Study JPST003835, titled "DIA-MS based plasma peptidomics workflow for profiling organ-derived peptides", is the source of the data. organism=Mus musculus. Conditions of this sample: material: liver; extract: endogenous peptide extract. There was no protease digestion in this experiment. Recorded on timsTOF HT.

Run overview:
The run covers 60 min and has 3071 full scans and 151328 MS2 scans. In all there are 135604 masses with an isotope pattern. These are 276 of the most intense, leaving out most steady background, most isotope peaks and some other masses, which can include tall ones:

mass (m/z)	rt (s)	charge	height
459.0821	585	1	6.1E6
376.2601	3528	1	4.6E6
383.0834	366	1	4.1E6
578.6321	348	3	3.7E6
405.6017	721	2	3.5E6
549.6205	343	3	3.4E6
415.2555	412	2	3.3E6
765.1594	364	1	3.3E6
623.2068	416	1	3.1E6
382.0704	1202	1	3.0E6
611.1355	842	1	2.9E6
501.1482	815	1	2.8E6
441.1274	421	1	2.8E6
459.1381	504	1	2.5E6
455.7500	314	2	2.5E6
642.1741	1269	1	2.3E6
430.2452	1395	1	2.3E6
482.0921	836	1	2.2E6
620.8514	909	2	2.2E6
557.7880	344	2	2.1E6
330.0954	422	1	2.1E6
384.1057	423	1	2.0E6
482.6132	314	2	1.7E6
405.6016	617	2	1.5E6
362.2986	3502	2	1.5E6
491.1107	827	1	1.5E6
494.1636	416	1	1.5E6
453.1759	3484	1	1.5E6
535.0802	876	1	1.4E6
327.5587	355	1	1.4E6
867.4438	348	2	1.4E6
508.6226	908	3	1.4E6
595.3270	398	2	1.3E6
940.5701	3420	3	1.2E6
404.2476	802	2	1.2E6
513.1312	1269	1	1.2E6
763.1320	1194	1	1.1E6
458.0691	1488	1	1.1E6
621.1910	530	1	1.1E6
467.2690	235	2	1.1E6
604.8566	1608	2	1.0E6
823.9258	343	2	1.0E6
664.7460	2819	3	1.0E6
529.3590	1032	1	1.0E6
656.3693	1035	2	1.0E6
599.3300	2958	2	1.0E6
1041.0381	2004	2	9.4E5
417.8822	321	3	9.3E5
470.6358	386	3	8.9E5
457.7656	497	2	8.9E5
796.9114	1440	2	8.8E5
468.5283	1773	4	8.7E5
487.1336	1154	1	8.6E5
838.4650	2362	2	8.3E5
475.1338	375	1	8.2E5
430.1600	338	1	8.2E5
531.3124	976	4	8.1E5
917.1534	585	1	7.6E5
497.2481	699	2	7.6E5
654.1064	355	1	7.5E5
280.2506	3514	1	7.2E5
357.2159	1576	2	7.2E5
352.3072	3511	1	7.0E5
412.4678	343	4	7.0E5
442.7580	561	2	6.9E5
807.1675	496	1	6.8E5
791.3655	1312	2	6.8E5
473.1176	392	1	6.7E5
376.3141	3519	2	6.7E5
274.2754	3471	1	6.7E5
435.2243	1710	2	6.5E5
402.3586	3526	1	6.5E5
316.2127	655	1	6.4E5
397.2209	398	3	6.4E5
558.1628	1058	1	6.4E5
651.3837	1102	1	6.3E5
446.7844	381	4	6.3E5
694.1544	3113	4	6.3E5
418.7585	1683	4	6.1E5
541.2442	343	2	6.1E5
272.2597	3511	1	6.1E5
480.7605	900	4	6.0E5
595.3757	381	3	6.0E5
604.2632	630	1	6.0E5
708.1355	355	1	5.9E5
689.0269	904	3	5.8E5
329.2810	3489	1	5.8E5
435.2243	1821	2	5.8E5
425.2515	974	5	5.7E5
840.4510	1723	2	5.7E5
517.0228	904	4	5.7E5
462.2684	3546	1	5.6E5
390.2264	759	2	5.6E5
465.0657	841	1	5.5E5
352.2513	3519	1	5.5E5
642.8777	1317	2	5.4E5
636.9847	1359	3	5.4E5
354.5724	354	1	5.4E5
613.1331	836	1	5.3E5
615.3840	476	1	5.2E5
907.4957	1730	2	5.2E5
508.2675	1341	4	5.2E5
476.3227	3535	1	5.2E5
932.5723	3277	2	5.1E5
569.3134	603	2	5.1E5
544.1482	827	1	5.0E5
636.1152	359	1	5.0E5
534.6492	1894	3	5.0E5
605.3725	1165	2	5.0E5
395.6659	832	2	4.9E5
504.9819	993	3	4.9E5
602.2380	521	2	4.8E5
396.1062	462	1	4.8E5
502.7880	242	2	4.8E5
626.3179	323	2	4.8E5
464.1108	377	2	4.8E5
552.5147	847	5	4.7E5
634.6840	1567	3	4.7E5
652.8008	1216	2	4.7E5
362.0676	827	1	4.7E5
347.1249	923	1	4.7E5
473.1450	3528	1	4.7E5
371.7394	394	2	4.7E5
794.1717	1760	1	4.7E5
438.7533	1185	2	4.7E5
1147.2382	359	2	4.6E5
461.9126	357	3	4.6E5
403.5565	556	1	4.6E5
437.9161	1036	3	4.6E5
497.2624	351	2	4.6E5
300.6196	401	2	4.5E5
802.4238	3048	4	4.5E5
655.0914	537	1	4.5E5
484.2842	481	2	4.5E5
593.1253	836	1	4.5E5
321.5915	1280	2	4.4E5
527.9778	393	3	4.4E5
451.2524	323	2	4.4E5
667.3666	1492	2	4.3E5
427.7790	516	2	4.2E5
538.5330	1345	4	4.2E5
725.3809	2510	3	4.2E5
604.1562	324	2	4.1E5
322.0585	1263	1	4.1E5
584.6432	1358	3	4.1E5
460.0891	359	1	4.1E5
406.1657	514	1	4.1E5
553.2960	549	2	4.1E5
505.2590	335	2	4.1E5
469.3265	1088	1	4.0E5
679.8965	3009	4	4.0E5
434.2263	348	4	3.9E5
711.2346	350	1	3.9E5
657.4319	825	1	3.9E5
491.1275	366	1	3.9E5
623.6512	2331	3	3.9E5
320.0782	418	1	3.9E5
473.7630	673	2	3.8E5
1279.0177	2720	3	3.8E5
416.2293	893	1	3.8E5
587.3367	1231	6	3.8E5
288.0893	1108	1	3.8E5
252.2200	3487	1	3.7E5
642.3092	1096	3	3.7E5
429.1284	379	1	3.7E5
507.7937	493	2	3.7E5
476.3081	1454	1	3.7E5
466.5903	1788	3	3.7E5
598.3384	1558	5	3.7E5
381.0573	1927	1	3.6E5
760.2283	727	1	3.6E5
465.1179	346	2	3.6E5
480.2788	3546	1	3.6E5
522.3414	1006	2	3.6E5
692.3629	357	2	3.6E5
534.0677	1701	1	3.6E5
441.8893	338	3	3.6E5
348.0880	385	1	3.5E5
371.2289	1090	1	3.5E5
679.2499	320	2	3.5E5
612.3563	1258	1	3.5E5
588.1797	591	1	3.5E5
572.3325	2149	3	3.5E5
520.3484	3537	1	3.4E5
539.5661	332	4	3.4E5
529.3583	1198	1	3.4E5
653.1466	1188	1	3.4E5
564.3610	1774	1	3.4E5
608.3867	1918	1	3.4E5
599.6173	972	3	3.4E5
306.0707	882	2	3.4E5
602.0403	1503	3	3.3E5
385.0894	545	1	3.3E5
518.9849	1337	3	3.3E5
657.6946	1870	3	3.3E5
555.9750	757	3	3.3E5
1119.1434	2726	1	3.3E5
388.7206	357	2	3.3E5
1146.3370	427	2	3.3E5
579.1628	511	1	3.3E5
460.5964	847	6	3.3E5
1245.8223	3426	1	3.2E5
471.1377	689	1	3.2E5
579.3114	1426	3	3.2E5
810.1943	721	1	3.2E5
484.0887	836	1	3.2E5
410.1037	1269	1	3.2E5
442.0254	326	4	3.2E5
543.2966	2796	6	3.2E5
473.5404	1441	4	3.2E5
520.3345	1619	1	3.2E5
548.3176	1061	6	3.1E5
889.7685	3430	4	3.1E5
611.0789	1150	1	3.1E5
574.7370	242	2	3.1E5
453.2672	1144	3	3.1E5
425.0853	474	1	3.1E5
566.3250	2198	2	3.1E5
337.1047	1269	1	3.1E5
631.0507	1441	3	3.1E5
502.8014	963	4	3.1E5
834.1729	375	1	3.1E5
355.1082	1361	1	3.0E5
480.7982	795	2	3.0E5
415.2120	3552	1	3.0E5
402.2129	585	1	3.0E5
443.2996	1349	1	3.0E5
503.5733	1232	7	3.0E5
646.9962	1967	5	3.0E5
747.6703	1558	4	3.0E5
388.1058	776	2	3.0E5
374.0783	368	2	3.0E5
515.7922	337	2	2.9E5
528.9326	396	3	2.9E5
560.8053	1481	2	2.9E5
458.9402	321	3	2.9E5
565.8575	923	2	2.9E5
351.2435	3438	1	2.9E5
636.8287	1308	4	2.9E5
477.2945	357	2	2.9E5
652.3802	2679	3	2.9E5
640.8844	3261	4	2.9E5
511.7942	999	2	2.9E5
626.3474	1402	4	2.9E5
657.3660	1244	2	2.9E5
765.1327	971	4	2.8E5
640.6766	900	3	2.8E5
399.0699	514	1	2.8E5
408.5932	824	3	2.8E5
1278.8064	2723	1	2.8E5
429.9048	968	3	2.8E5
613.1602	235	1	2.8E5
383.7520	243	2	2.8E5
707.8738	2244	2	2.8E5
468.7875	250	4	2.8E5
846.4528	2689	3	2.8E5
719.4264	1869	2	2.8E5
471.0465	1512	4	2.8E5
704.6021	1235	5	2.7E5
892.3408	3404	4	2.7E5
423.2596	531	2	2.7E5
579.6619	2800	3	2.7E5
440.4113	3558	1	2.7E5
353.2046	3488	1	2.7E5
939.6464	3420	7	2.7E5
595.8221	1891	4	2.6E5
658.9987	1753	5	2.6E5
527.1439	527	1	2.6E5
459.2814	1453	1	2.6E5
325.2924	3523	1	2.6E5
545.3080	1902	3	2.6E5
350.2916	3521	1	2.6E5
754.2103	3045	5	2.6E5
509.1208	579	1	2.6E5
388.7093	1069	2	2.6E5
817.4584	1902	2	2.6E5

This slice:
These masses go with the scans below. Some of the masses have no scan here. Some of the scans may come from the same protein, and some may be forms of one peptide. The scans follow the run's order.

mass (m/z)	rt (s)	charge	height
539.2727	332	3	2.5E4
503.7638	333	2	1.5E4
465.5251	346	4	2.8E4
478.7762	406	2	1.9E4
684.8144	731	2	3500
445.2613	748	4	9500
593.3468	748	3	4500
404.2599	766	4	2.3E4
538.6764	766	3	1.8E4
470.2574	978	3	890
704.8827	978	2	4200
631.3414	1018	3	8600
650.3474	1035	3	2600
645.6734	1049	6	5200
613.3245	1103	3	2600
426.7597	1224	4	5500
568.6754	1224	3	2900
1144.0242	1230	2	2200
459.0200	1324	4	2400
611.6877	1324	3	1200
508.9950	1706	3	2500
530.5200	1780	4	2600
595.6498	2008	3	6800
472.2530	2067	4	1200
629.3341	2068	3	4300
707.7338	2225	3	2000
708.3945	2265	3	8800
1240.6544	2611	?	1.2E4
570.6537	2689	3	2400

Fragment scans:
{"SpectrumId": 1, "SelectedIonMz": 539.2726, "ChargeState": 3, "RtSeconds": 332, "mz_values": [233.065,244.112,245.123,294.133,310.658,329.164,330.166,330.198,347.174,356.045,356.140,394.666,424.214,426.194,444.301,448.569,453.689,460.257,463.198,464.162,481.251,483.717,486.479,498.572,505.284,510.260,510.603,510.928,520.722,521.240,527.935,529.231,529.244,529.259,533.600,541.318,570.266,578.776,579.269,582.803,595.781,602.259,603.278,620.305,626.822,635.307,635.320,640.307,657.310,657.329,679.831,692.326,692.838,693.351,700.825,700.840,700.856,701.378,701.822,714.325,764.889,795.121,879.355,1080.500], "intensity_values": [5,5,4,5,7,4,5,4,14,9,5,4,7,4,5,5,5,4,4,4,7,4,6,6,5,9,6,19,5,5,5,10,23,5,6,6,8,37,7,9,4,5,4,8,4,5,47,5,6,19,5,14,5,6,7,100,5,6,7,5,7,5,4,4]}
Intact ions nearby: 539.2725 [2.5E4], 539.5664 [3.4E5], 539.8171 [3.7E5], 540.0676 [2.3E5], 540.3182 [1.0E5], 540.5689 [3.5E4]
Interpreted peaks: [(505.284, "y4"), (620.305, "y5"), (310.658, "y5^2"), (529.244, "y9^2"), (578.776, "y10^2"), (635.320, "y11^2"), (700.840, "y12^2"), (764.889, "y13^2"), (510.260, "y13^3"), (347.174, "b3"), (460.257, "b4"), (245.123, "y2-NH3"), (603.278, "y5-NH3"), (520.722, "y9-NH3^2"), (570.266, "y10-NH3^2"), (692.326, "y12-NH3^2"), (329.164, "b3-H2O"), (541.318, "b5-H2O"), (533.600, "p-NH3^3")]
Possible peptides:
1) SKMIVGNHEDRSRS (confident)
Protein: Glycerol-3-phosphate acyltransferase 4 (Gpat4, Q8K2C8)

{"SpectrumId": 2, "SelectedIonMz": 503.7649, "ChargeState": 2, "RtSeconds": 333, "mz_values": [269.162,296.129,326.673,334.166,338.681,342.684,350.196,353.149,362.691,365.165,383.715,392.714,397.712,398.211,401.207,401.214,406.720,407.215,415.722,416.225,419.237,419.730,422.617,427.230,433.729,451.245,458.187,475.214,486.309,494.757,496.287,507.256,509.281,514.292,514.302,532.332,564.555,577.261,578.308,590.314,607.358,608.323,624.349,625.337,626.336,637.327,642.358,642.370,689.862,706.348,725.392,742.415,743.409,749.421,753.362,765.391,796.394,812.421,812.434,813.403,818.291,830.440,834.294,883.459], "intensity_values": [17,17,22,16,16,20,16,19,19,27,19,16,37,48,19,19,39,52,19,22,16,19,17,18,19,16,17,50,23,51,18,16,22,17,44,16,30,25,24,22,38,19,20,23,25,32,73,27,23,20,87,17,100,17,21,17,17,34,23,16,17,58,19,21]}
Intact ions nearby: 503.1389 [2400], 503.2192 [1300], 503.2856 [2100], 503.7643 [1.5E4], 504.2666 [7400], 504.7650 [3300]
Interpreted peaks: [(365.165, "y4"), (401.214, "b4"), (514.302, "b5"), (642.358, "b6"), (743.409, "b7"), (830.440, "b8"), (415.722, "b8^2"), (451.245, "b9^2"), (475.214, "y5-H2O"), (269.162, "b3-H2O"), (496.287, "b5-H2O"), (624.349, "b6-H2O"), (625.337, "b6-NH3"), (725.392, "b7-H2O"), (812.421, "b8-H2O"), (813.403, "b8-NH3"), (406.720, "b8-H2O^2"), (407.215, "b8-NH3^2"), (883.459, "b9-H2O"), (494.757, "p-H2O^2")]
Possible peptides:
1) ASKNLQTSAS (confident)
Protein: Splicing factor, suppressor of white-apricot homolog (Sfswap, Q3USH5)

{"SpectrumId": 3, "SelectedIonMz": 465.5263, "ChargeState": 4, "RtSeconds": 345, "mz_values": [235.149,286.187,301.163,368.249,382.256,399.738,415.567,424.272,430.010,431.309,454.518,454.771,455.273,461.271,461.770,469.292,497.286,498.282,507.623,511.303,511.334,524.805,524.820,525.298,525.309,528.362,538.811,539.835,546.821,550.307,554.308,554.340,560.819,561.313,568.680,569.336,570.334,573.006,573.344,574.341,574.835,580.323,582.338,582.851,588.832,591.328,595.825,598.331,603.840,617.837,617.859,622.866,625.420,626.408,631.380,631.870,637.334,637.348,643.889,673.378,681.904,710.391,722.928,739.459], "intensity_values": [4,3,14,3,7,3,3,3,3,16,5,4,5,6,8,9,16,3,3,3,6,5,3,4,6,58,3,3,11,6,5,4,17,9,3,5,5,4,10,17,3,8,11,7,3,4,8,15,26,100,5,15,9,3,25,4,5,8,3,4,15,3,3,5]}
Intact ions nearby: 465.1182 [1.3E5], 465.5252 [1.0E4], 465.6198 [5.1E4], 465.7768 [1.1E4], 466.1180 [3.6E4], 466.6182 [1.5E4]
Interpreted peaks: [(431.309, "y3"), (528.362, "y4"), (625.420, "y5"), (739.459, "y6"), (582.851, "y10^2"), (631.380, "y11^2"), (681.904, "y12^2"), (301.163, "b3"), (497.286, "b5"), (598.331, "b6"), (525.298, "b10^2"), (560.819, "b11^2"), (617.837, "b12^2"), (286.187, "y2-NH3"), (511.334, "y4-NH3"), (574.341, "y10-NH3^2"), (622.866, "y11-NH3^2"), (722.928, "y13-NH3^2"), (580.323, "b6-H2O"), (469.292, "a5"), (570.334, "a6"), (461.271, "p-NH3^4"), (637.348, "internal PPRTAN")]
Possible peptides:
1) SGRPVTPPRTANPPKKR (confident)
Protein: Serine/threonine-protein phosphatase PP1-beta catalytic subunit (Ppp1cb, P62141)

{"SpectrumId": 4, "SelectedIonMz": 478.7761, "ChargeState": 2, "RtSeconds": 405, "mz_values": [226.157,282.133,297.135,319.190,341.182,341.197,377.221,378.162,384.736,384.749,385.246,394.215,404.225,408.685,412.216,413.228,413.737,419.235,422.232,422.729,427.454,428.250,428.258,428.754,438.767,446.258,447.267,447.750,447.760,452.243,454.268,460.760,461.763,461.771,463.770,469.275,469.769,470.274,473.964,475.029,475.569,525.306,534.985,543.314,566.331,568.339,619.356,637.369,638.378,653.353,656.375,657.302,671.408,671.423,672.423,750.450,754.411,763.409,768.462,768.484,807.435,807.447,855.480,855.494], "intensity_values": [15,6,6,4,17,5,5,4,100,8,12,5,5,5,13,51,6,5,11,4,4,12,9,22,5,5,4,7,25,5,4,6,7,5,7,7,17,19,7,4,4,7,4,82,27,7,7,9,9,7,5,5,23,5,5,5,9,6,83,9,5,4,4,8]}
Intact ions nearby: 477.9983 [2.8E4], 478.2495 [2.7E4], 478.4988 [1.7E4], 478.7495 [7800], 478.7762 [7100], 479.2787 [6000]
Interpreted peaks: [(446.258, "y4"), (543.314, "y5"), (671.408, "y6"), (768.462, "y7"), (384.736, "y7^2"), (855.494, "y8"), (428.250, "y8^2"), (754.411, "b7"), (413.228, "b8^2"), (525.306, "y5-H2O"), (750.450, "y7-H2O"), (807.435, "b8-H2O"), (404.225, "b8-H2O^2"), (469.769, "p-H2O^2"), (226.157, "internal PK"), (341.182, "internal KPD"), (412.216, "internal PDKA"), (469.275, "internal KPDK"), (566.331, "internal PKPDK"), (637.369, "internal PKPDKA"), (470.274, "p-H2O^2 13C")]
Possible peptides:
1) TSPKPDKAL (confident)
Protein: Cis-retinol/3alpha hydroxysterol short-chain dehydrogenase-like protein (Rdh16f2, Q8K3M1)

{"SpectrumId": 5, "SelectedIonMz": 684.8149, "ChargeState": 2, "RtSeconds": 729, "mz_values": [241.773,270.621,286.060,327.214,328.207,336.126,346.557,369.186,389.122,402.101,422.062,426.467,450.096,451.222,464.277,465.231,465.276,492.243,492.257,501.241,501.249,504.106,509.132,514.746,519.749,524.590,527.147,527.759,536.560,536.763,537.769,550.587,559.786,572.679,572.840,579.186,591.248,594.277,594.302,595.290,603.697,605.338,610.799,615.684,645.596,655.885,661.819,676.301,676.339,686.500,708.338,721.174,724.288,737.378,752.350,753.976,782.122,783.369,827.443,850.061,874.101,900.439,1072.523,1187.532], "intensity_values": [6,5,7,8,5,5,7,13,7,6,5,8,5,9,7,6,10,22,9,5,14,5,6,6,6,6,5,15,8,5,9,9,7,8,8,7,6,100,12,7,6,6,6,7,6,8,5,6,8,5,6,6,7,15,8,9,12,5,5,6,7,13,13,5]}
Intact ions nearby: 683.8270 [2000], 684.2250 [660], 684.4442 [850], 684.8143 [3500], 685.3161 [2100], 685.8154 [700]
Interpreted peaks: [(327.214, "b3"), (464.277, "b4"), (737.378, "b7"), (369.186, "b7^2"), (900.439, "b8"), (501.241, "b9^2"), (1072.523, "b10"), (536.763, "b10^2"), (1187.532, "b11"), (594.277, "b11^2"), (492.243, "b9-H2O^2"), (527.759, "b10-H2O^2"), (676.301, "p-NH3^2")]
Possible peptides:
1) RGLHGTDYTADY (confident)
Protein: Importin-13 (Ipo13, Q8K0C1)

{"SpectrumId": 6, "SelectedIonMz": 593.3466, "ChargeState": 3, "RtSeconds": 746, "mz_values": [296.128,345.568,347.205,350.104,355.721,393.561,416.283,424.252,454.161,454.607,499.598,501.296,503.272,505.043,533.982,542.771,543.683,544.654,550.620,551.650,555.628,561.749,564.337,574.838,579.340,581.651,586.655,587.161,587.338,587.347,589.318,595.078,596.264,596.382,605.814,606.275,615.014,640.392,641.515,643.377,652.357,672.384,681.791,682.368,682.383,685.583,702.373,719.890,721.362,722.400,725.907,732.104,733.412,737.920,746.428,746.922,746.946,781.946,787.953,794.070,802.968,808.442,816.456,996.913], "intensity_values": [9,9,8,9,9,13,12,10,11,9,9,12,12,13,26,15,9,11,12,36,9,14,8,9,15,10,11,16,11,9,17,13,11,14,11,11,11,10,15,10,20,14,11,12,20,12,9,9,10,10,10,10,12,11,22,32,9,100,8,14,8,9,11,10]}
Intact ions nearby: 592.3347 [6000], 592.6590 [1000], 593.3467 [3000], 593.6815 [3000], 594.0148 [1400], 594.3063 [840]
Interpreted peaks: [(682.383, "y12^2"), (746.428, "y13^2"), (781.946, "y14^2"), (564.337, "y15^3"), (816.456, "b15^2"), (737.920, "y13-NH3^2"), (672.384, "b7-H2O"), (587.338, "p-H2O^3"), (347.205, "internal AKF")]
Possible peptides:
1) SKAKFAGRSFRNPLAK (probable)
Protein: Alpha-enolase (Eno1, P17182)

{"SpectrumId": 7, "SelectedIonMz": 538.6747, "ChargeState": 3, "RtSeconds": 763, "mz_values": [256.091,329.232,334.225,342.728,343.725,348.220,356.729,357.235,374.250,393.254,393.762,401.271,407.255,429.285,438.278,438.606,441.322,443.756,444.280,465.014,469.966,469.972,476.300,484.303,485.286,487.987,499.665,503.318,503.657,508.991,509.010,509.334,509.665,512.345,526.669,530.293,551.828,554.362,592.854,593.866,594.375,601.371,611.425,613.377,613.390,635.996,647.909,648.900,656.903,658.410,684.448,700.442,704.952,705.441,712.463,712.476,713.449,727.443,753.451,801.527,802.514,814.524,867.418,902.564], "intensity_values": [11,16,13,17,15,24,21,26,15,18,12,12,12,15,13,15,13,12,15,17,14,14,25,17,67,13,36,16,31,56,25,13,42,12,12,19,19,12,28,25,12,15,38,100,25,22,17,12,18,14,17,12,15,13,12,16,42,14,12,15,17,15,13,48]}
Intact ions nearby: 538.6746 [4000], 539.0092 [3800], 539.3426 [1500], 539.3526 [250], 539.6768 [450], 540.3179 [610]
Interpreted peaks: [(801.527, "y8"), (401.271, "y8^2"), (902.564, "y9"), (485.286, "b4"), (613.377, "b5"), (356.729, "b6^2"), (407.255, "b7^2"), (592.854, "b11^2"), (656.903, "b12^2"), (713.449, "b13^2"), (348.220, "b6-NH3^2"), (647.909, "b12-H2O^2"), (329.232, "a3"), (441.322, "internal AKKL")]
Possible peptides:
1) RSLQKVTTAAKKLVA (confident)
Protein: Peroxisomal 2,4-dienoyl-CoA reductase [(3E)-enoyl-CoA-producing] (Decr2, Q9WV68)

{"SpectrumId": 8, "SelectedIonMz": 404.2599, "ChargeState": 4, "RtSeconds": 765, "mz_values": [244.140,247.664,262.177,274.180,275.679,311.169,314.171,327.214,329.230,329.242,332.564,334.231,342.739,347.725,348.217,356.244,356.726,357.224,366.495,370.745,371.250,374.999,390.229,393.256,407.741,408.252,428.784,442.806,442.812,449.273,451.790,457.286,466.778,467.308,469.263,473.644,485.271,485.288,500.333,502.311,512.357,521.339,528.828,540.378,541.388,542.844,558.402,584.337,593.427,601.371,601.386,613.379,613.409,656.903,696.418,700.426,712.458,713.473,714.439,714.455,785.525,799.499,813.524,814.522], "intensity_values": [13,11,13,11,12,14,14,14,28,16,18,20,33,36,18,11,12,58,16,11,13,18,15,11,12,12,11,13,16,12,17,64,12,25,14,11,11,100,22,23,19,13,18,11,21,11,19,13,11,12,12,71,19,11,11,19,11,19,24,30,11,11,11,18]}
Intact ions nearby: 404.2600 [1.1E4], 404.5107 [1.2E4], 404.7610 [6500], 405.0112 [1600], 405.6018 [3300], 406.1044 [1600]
Same neutral mass as scan 7, at another charge and at about the same time. Shared peaks include scan 7's b4, b5, b6^2 and b12^2.
Interpreted peaks: [(558.402, "y5"), (451.790, "y9^2"), (244.140, "b2"), (357.224, "b3"), (485.288, "b4"), (613.379, "b5"), (712.458, "b6"), (356.726, "b6^2"), (656.903, "b12^2"), (347.725, "b6-H2O^2"), (348.217, "b6-NH3^2"), (584.337, "b11-NH3^2"), (329.230, "a3"), (457.286, "a4")]
Possible peptides:
1) RSLQKVTTAAKKLVA (confident)
Protein: Peroxisomal 2,4-dienoyl-CoA reductase [(3E)-enoyl-CoA-producing] (Decr2, Q9WV68)

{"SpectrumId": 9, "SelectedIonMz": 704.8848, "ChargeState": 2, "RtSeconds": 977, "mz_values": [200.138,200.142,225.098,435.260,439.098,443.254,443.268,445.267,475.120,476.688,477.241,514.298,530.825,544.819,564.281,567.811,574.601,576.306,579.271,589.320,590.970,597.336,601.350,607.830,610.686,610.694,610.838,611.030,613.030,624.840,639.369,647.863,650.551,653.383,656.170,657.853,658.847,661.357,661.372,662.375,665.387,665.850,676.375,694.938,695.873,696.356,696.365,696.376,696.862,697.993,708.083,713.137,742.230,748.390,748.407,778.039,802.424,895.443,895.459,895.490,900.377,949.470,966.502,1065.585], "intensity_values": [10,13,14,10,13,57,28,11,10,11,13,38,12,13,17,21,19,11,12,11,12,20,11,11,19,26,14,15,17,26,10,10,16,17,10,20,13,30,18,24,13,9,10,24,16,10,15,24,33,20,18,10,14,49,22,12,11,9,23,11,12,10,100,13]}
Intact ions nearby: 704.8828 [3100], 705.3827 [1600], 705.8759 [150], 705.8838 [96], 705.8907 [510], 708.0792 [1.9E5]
Interpreted peaks: [(477.241, "y4"), (661.357, "y6"), (748.390, "y7"), (895.459, "y8"), (966.502, "y9"), (1065.585, "y10"), (597.336, "y11^2"), (676.375, "y13^2"), (443.268, "b5"), (514.298, "b6"), (661.372, "b7"), (748.407, "b8"), (544.819, "b11^2"), (949.470, "y9-NH3"), (802.424, "b9-NH3"), (695.873, "p-H2O^2"), (696.365, "p-NH3^2"), (696.376, "p-H2O^2 13C")]
Possible peptides:
1) GSAKVAFSAIRSTN (confident)
Protein: Cerebellin-1 (Cbln1, Q9R171)

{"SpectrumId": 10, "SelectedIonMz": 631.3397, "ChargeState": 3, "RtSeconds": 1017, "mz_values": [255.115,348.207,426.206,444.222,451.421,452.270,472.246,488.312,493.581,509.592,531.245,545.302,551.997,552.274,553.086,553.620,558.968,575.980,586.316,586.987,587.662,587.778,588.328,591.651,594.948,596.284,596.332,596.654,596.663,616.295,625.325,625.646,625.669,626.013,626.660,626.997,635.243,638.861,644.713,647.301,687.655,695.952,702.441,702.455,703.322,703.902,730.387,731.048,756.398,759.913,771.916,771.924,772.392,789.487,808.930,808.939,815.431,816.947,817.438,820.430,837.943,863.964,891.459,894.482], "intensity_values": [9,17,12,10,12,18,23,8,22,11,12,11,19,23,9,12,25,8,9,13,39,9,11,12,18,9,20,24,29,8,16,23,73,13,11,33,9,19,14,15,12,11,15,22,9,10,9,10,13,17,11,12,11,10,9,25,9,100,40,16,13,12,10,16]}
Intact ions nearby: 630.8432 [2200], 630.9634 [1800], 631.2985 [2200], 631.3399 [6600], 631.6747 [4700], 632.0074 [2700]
Interpreted peaks: [(488.312, "y4"), (702.455, "y6"), (789.487, "y7"), (452.270, "y8^2"), (638.861, "y12^2"), (759.913, "y14^2"), (816.947, "y15^2"), (587.662, "y16^3"), (616.295, "b5"), (703.322, "b6"), (552.274, "b10^2"), (772.392, "b14-NH3^2"), (625.325, "p-H2O^3"), (625.669, "p-NH3^3")]
Possible peptides:
1) MKNNQSKSANSTLRLLS (confident)
Protein: Sister chromatid cohesion protein PDS5 homolog A (Pds5a, Q6A026)

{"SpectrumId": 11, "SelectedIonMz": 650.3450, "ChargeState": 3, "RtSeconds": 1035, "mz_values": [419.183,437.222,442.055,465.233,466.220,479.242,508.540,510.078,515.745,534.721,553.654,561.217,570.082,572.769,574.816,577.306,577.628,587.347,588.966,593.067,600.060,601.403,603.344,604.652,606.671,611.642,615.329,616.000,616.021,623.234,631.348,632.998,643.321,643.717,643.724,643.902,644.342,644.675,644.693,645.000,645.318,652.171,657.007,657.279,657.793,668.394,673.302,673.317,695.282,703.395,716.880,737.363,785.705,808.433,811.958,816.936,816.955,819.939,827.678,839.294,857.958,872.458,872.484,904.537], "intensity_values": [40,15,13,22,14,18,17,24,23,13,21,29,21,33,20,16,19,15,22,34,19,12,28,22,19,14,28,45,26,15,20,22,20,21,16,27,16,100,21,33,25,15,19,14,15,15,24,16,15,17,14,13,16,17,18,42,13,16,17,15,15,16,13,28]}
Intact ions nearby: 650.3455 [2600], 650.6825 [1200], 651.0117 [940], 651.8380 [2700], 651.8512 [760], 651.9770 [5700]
Interpreted peaks: [(601.403, "y5"), (816.936, "y15^2"), (673.302, "b6"), (808.433, "y15-NH3^2"), (872.484, "y16-NH3^2"), (479.242, "b9-H2O^2"), (645.318, "a6"), (644.342, "p-H2O^3"), (644.675, "p-NH3^3")]
Possible peptides:
1) GMKNNQSKSANSTLRLLS (possible)
Protein: Sister chromatid cohesion protein PDS5 homolog A (Pds5a, Q6A026), if the peptide is right

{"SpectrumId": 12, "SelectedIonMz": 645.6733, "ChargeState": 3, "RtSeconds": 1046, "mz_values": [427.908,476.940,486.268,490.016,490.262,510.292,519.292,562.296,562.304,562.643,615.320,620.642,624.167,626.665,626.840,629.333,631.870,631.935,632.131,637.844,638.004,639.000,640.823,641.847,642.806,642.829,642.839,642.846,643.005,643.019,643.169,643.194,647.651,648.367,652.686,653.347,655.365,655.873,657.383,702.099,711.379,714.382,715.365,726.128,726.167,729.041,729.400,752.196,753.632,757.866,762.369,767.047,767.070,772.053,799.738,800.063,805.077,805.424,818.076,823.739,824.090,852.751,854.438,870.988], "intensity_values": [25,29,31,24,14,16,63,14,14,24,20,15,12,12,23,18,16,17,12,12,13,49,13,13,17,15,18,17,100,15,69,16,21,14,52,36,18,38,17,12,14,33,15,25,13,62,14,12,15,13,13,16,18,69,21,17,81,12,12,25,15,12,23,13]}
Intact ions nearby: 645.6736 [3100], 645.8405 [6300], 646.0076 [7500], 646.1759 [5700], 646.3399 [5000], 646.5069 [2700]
Interpreted peaks: nothing assigned
Possible peptides: none found

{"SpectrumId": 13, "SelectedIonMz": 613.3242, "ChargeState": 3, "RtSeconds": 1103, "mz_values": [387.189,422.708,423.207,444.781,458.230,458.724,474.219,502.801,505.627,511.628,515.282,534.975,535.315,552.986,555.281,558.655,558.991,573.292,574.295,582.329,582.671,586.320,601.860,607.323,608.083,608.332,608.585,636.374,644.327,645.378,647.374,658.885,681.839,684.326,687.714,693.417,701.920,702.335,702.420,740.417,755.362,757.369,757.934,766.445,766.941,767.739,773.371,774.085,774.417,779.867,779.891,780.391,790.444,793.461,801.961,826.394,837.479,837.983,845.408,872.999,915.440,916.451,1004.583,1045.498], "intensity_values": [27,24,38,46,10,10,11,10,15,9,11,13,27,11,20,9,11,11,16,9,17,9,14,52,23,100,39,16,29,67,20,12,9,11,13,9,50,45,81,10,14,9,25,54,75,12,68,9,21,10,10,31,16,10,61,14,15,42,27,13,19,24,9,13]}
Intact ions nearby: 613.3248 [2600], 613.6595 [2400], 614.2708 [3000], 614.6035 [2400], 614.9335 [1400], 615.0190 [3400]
Interpreted peaks: [(387.189, "b4"), (474.219, "b5"), (702.335, "b7"), (773.371, "b8"), (915.440, "b10"), (684.326, "b7-H2O"), (755.362, "b8-H2O"), (826.394, "b9-H2O"), (607.323, "p-H2O^3")]
Possible peptides:
1) AISDSEVAAAKQRHQQV (probable)
Protein: Ankyrin-repeat and fibronectin type III domain-containing 1 (Ankfn1, A0A571BF63)

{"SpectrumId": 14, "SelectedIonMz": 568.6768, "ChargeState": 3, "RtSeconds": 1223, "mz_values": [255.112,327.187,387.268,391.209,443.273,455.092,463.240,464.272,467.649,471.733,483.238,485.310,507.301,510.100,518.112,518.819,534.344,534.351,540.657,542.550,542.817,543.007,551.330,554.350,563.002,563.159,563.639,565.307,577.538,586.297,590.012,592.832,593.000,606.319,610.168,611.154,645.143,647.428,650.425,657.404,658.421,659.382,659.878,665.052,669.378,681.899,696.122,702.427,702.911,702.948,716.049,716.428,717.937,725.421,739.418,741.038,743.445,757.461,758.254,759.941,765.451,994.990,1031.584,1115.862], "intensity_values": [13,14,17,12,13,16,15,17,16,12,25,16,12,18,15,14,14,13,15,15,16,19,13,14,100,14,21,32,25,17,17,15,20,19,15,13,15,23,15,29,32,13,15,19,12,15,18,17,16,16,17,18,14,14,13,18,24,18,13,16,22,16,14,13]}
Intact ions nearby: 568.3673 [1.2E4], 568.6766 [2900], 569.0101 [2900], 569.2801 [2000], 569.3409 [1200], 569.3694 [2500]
Interpreted peaks: [(387.268, "y3"), (534.344, "y4"), (647.428, "y5"), (657.404, "y11^2"), (391.209, "b3"), (757.461, "b6"), (443.273, "b7^2"), (659.382, "b11^2"), (765.451, "b13^2"), (563.002, "p-NH3^3"), (659.878, "b11^2 13C")]
Possible peptides:
1) AYRPIRKGDIFLVR (confident)
Protein: Transitional endoplasmic reticulum ATPase (Vcp, Q01853)

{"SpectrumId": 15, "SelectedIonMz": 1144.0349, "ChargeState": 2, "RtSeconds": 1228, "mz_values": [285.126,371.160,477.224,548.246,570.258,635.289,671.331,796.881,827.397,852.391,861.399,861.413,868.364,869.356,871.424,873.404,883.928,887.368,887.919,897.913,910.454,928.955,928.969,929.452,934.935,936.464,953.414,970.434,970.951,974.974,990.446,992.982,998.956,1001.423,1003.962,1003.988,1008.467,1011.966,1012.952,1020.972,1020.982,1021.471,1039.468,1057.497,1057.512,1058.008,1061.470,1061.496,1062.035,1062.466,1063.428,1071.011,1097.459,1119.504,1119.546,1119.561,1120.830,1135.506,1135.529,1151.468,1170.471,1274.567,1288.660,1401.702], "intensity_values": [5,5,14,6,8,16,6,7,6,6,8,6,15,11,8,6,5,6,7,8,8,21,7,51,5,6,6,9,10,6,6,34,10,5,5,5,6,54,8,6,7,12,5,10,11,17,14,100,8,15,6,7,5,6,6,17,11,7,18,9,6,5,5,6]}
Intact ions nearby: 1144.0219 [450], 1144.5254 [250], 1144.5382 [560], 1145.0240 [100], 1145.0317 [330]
Interpreted peaks: [(477.224, "y4"), (548.246, "y5"), (635.289, "y6"), (1119.546, "y11"), (1401.702, "y14"), (928.955, "y18^2"), (992.982, "y19^2"), (1057.497, "y20^2"), (1097.459, "b9"), (970.434, "b18^2"), (1020.972, "b19^2"), (871.424, "y17-H2O^2"), (868.364, "b7-H2O"), (1151.468, "b10-NH3"), (861.399, "b16-H2O^2"), (1011.966, "b19-H2O^2"), (1061.496, "b20-H2O^2"), (1135.506, "p-NH3^2"), (1021.471, "b19^2 13C"), (1058.008, "y20^2 13C")]
Possible peptides:
1) [Acetyl]-MEQPQTENPAPSKATSAETVE (confident)
Protein: Ubiquitin carboxyl-terminal hydrolase MINDY-1 (Mindy1, Q76LS9)

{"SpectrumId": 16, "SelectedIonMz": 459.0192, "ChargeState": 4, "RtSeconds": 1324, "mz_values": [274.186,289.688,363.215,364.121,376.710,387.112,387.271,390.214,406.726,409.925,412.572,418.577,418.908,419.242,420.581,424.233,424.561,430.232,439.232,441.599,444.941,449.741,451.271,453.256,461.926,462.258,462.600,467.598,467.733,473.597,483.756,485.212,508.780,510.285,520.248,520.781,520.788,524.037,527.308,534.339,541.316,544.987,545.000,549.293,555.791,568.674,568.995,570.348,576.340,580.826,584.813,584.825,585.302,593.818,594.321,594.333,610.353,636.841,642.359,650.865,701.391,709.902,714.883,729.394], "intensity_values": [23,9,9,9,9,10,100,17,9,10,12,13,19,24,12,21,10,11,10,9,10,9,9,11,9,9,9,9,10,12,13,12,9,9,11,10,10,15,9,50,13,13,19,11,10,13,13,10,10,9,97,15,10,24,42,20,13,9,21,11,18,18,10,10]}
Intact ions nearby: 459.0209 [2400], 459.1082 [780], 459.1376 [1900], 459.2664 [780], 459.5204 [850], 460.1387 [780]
Compared with scan 14, this peptide measures about 129.04 Da heavier. Shared peaks include that scan's y3 and y4. Shifted by that mass: scan 14's b3 to 520.248 (b4 here).
Interpreted peaks: [(274.186, "y2"), (387.271, "y3"), (534.339, "y4"), (545.000, "y13^3"), (568.674, "y14^3"), (520.248, "b4"), (593.818, "b10^2"), (527.308, "b9-H2O^2"), (584.813, "b10-H2O^2"), (585.302, "b10-NH3^2"), (714.883, "b12-H2O^2")]
Possible peptides:
1) EAYRPIRKGDIFLVR (confident)
Protein: Transitional endoplasmic reticulum ATPase (Vcp, Q01853)

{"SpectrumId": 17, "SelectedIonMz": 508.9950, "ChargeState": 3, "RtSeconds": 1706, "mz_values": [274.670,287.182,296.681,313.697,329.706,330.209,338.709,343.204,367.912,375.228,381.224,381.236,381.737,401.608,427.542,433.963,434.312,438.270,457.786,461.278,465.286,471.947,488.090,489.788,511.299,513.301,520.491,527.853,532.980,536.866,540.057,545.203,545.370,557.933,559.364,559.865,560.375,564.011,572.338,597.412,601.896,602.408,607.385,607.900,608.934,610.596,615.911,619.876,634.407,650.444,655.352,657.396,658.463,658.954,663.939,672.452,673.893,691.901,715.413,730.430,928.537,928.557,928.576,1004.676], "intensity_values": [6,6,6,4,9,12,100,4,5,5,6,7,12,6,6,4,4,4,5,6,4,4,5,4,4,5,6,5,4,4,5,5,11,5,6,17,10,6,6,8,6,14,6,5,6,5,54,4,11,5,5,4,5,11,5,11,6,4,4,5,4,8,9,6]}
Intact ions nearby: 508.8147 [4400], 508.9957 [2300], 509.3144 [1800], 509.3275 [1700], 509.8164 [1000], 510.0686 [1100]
Interpreted peaks: [(928.557, "y8"), (597.412, "b6"), (559.364, "b11^2"), (615.911, "b12^2"), (672.452, "b13^2"), (607.385, "b12-NH3^2"), (663.939, "b13-NH3^2")]
Possible peptides:
1) KAIGVKPPRGILLY (probable)
Protein: Transitional endoplasmic reticulum ATPase (Vcp, Q01853)

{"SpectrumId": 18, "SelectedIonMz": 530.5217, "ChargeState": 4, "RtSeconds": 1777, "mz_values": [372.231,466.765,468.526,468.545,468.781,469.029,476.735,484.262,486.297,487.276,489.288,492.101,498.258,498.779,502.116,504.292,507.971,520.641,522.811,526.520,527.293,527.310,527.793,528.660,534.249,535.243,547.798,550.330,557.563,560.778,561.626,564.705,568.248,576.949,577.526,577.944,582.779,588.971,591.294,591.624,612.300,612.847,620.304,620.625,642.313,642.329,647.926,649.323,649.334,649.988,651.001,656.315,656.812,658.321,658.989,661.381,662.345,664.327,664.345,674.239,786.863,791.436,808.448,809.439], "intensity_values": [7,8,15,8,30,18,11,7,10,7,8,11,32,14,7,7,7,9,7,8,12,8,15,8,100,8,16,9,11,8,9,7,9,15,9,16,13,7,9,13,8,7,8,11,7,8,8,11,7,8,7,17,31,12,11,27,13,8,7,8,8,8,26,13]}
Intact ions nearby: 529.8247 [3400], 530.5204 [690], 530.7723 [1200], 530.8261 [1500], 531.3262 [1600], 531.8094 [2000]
Interpreted peaks: [(661.381, "y5"), (808.448, "y6"), (476.735, "b7^2"), (534.249, "b8^2"), (582.779, "b9^2"), (656.315, "b10^2"), (786.863, "b12^2"), (576.949, "b13^3"), (620.625, "b14^3"), (658.321, "b15^3"), (662.345, "internal PFFNR")]
Possible peptides:
1) ARRFEYEDPFFNRMLK (confident)
Protein: Cytochrome P450 2D26 (Cyp2d26, Q8CIM7)

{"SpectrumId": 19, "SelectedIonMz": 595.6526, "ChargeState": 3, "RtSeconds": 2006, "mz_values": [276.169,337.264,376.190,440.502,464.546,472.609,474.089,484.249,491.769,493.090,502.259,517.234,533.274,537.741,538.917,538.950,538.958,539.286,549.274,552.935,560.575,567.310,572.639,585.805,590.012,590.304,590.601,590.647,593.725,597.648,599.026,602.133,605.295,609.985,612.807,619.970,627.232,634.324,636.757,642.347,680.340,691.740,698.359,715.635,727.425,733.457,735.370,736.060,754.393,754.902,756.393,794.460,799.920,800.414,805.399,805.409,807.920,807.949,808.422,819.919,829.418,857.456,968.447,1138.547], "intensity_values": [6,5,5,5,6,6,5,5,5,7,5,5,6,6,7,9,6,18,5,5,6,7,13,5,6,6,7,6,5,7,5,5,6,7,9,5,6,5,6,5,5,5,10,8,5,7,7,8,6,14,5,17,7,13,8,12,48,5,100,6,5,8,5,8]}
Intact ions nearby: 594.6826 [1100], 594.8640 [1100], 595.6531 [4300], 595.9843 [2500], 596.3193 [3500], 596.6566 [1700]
Interpreted peaks: [(794.460, "y6"), (807.920, "y12^2"), (538.950, "y12^3"), (857.456, "y13^2"), (805.399, "b7"), (1138.547, "b9"), (754.393, "b12^2"), (819.919, "b13^2")]
Possible peptides:
1) AVPRYSMWFKQIMK (confident)
Protein: Vitamin K-dependent protein Z (Proz, Q9CQW3)

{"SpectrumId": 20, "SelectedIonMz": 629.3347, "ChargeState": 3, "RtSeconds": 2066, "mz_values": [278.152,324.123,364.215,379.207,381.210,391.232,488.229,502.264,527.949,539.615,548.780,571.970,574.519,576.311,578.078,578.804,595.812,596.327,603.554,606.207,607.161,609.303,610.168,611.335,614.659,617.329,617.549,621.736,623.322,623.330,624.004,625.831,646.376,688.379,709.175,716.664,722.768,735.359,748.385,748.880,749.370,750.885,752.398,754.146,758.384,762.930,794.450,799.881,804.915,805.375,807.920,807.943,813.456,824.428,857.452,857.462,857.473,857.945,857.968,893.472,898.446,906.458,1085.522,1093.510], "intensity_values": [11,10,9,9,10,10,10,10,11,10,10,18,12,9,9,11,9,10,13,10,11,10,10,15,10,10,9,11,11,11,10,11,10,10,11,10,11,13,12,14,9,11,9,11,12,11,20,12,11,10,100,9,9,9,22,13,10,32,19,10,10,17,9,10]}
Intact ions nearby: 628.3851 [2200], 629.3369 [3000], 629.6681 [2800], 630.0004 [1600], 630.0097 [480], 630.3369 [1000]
Against scan 19, the neutral mass is about 101.05 Da heavier. The peaks in common include that scan's y6, y12^2 and y13^2. Shifted by that mass, divided by the ion's charge: that scan's b7 to 906.458 (b8 here), b12^2 to 804.915 (b13^2 here).
Interpreted peaks: [(278.152, "y2"), (391.232, "y3"), (794.450, "y6"), (807.920, "y12^2"), (857.452, "y13^2"), (571.970, "y13^3"), (688.379, "b6"), (906.458, "b8"), (748.385, "b12^2"), (804.915, "b13^2"), (502.264, "y4-NH3"), (750.885, "y11-NH3^2"), (758.384, "b7-NH3"), (379.207, "b7-H2O^2"), (623.330, "p-H2O^3"), (748.880, "b12^2 13C")]
Possible peptides:
1) TAVPRYSMWFKQIMK (confident)
Protein: Vitamin K-dependent protein Z (Proz, Q9CQW3)

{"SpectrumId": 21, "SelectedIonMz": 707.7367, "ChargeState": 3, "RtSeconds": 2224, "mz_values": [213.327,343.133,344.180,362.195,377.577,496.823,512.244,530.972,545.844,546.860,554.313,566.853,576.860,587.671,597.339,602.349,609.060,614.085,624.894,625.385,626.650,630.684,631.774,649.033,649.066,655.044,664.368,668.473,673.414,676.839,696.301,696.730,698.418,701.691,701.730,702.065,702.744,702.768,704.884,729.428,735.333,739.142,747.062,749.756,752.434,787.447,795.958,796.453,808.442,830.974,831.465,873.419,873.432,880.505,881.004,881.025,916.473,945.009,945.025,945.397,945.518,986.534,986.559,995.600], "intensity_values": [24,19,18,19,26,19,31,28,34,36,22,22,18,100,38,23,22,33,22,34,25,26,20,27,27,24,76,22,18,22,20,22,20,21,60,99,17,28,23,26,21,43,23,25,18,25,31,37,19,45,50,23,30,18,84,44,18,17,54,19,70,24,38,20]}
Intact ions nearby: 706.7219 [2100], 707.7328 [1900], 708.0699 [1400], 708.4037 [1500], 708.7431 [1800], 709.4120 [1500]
Interpreted peaks: [(362.195, "y3"), (873.419, "y8"), (655.044, "y19^3"), (752.434, "b8"), (624.894, "b13^2"), (673.414, "b14^2"), (830.974, "b17^2"), (880.505, "b18^2"), (945.025, "b19^2"), (344.180, "y3-H2O"), (729.428, "b15-NH3^2"), (986.534, "b20-H2O^2"), (701.730, "p-H2O^3"), (702.065, "p-NH3^3"), (945.518, "b19^2 13C")]
Possible peptides:
1) SAPPKLASLKGVVPEDAVETL (probable)
Protein: Calpastatin (Cast, P51125)

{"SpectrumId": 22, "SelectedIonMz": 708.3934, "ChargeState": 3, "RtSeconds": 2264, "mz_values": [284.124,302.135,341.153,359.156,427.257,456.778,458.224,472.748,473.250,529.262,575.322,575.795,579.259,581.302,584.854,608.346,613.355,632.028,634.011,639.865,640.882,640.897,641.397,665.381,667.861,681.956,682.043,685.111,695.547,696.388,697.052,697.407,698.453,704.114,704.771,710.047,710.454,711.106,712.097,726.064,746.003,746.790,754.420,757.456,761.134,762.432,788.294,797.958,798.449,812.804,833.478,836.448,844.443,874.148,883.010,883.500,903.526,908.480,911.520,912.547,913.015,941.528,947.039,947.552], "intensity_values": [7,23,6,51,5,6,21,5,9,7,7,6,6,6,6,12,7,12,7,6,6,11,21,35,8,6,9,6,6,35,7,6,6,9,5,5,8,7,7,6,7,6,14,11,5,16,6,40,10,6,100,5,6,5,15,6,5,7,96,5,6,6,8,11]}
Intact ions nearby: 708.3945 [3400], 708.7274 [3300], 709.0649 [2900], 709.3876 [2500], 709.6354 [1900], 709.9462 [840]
Interpreted peaks: [(473.250, "y4"), (640.897, "y11^2"), (762.432, "y13^2"), (797.958, "y14^2"), (833.478, "y15^2"), (883.010, "y16^2"), (911.520, "y17^2"), (947.039, "y18^2"), (665.381, "y19^3"), (302.135, "b3"), (359.156, "b4"), (458.224, "b5"), (529.262, "b6"), (798.449, "y7-NH3"), (284.124, "b3-H2O")]
Possible peptides:
1) [Acetyl]-STAGVAAQDIRVPLKTGFLH (probable)
Protein: ERBB receptor feedback inhibitor 1 (Errfi1, Q99JZ7)

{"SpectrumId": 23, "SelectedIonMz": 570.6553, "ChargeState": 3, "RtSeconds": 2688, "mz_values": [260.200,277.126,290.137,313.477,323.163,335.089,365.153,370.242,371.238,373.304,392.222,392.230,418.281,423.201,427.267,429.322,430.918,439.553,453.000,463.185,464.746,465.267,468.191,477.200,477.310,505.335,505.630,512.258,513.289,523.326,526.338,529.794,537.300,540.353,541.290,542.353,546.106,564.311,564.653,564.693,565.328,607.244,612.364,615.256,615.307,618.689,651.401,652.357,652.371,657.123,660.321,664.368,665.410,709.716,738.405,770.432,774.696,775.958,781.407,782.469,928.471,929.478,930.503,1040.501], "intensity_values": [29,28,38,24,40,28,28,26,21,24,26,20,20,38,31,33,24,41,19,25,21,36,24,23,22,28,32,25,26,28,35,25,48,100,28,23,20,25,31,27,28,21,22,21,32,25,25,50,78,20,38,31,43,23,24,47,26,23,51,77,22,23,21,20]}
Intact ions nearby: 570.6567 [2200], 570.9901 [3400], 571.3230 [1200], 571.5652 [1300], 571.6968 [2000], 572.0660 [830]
Interpreted peaks: [(260.200, "y2"), (565.328, "y5"), (652.371, "y6"), (781.407, "y7"), (928.471, "y8"), (464.746, "y8^2"), (770.432, "y13^2"), (427.267, "b4"), (540.353, "b5"), (782.469, "b7"), (529.794, "b9^2"), (1040.501, "y9-NH3"), (523.326, "b5-NH3"), (564.311, "b10-H2O^2"), (564.653, "p-H2O^3"), (929.478, "y8 13C")]
Possible peptides:
1) GIKQLLEFESFSAKL (confident)
Protein: Peroxisomal 2,4-dienoyl-CoA reductase [(3E)-enoyl-CoA-producing] (Decr2, Q9WV68)

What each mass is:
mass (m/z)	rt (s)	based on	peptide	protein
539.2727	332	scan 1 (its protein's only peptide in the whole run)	SKMIVGNHEDRSRS	Gpat4 (rests on one peptide)
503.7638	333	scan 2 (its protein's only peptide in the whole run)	ASKNLQTSAS	Sfswap (rests on one peptide)
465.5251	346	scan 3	SGRPVTPPRTANPPKKR	Ppp1cb
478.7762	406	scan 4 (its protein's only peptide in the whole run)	TSPKPDKAL	Rdh16f2 (rests on one peptide)
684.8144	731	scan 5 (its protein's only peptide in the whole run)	RGLHGTDYTADY	Ipo13 (rests on one peptide)
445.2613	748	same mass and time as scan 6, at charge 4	SKAKFAGRSFRNPLAK	Eno1
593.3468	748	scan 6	SKAKFAGRSFRNPLAK	Eno1
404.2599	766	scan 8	RSLQKVTTAAKKLVA	Decr2
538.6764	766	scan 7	RSLQKVTTAAKKLVA	Decr2
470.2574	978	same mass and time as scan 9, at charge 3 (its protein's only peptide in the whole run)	GSAKVAFSAIRSTN	Cbln1 (rests on one peptide)
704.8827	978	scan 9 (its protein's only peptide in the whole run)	GSAKVAFSAIRSTN	Cbln1 (rests on one peptide)
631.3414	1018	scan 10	MKNNQSKSANSTLRLLS	Pds5a
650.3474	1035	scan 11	GMKNNQSKSANSTLRLLS (uncertain)	Pds5a, if the peptide is right
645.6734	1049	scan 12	unassigned	-
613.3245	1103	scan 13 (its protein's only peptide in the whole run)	AISDSEVAAAKQRHQQV	Ankfn1 (rests on one peptide)
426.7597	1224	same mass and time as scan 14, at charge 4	AYRPIRKGDIFLVR	Vcp
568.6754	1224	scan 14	AYRPIRKGDIFLVR	Vcp
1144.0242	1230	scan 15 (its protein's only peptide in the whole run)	[Acetyl]-MEQPQTENPAPSKATSAETVE	Mindy1 (rests on one peptide)
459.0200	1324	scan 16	EAYRPIRKGDIFLVR	Vcp
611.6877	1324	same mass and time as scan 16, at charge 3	EAYRPIRKGDIFLVR	Vcp
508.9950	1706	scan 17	KAIGVKPPRGILLY	Vcp
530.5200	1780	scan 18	ARRFEYEDPFFNRMLK	Cyp2d26
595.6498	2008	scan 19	AVPRYSMWFKQIMK	Proz
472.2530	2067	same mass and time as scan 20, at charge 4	TAVPRYSMWFKQIMK	Proz
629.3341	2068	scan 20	TAVPRYSMWFKQIMK	Proz
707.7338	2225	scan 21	SAPPKLASLKGVVPEDAVETL	Cast
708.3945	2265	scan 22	[Acetyl]-STAGVAAQDIRVPLKTGFLH	Errfi1
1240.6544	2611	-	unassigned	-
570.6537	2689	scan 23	GIKQLLEFESFSAKL	Decr2

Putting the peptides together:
- Scans 7, 8 and 23: 2 peptides of Peroxisomal 2,4-dienoyl-CoA reductase [(3E)-enoyl-CoA-producing] (Decr2, Q9WV68). These scans cover residues 60-74 and 278-292 of its 292 residues.
- Scans 14, 16 and 17: 3 peptides of Transitional endoplasmic reticulum ATPase (Vcp, Q01853). These scans cover residues 141-155 and 231-244 of its 806 residues.
- Scans 19 and 20: 2 peptides of Vitamin K-dependent protein Z (Proz, Q9CQW3). These scans cover residues 385-399 of its 399 residues.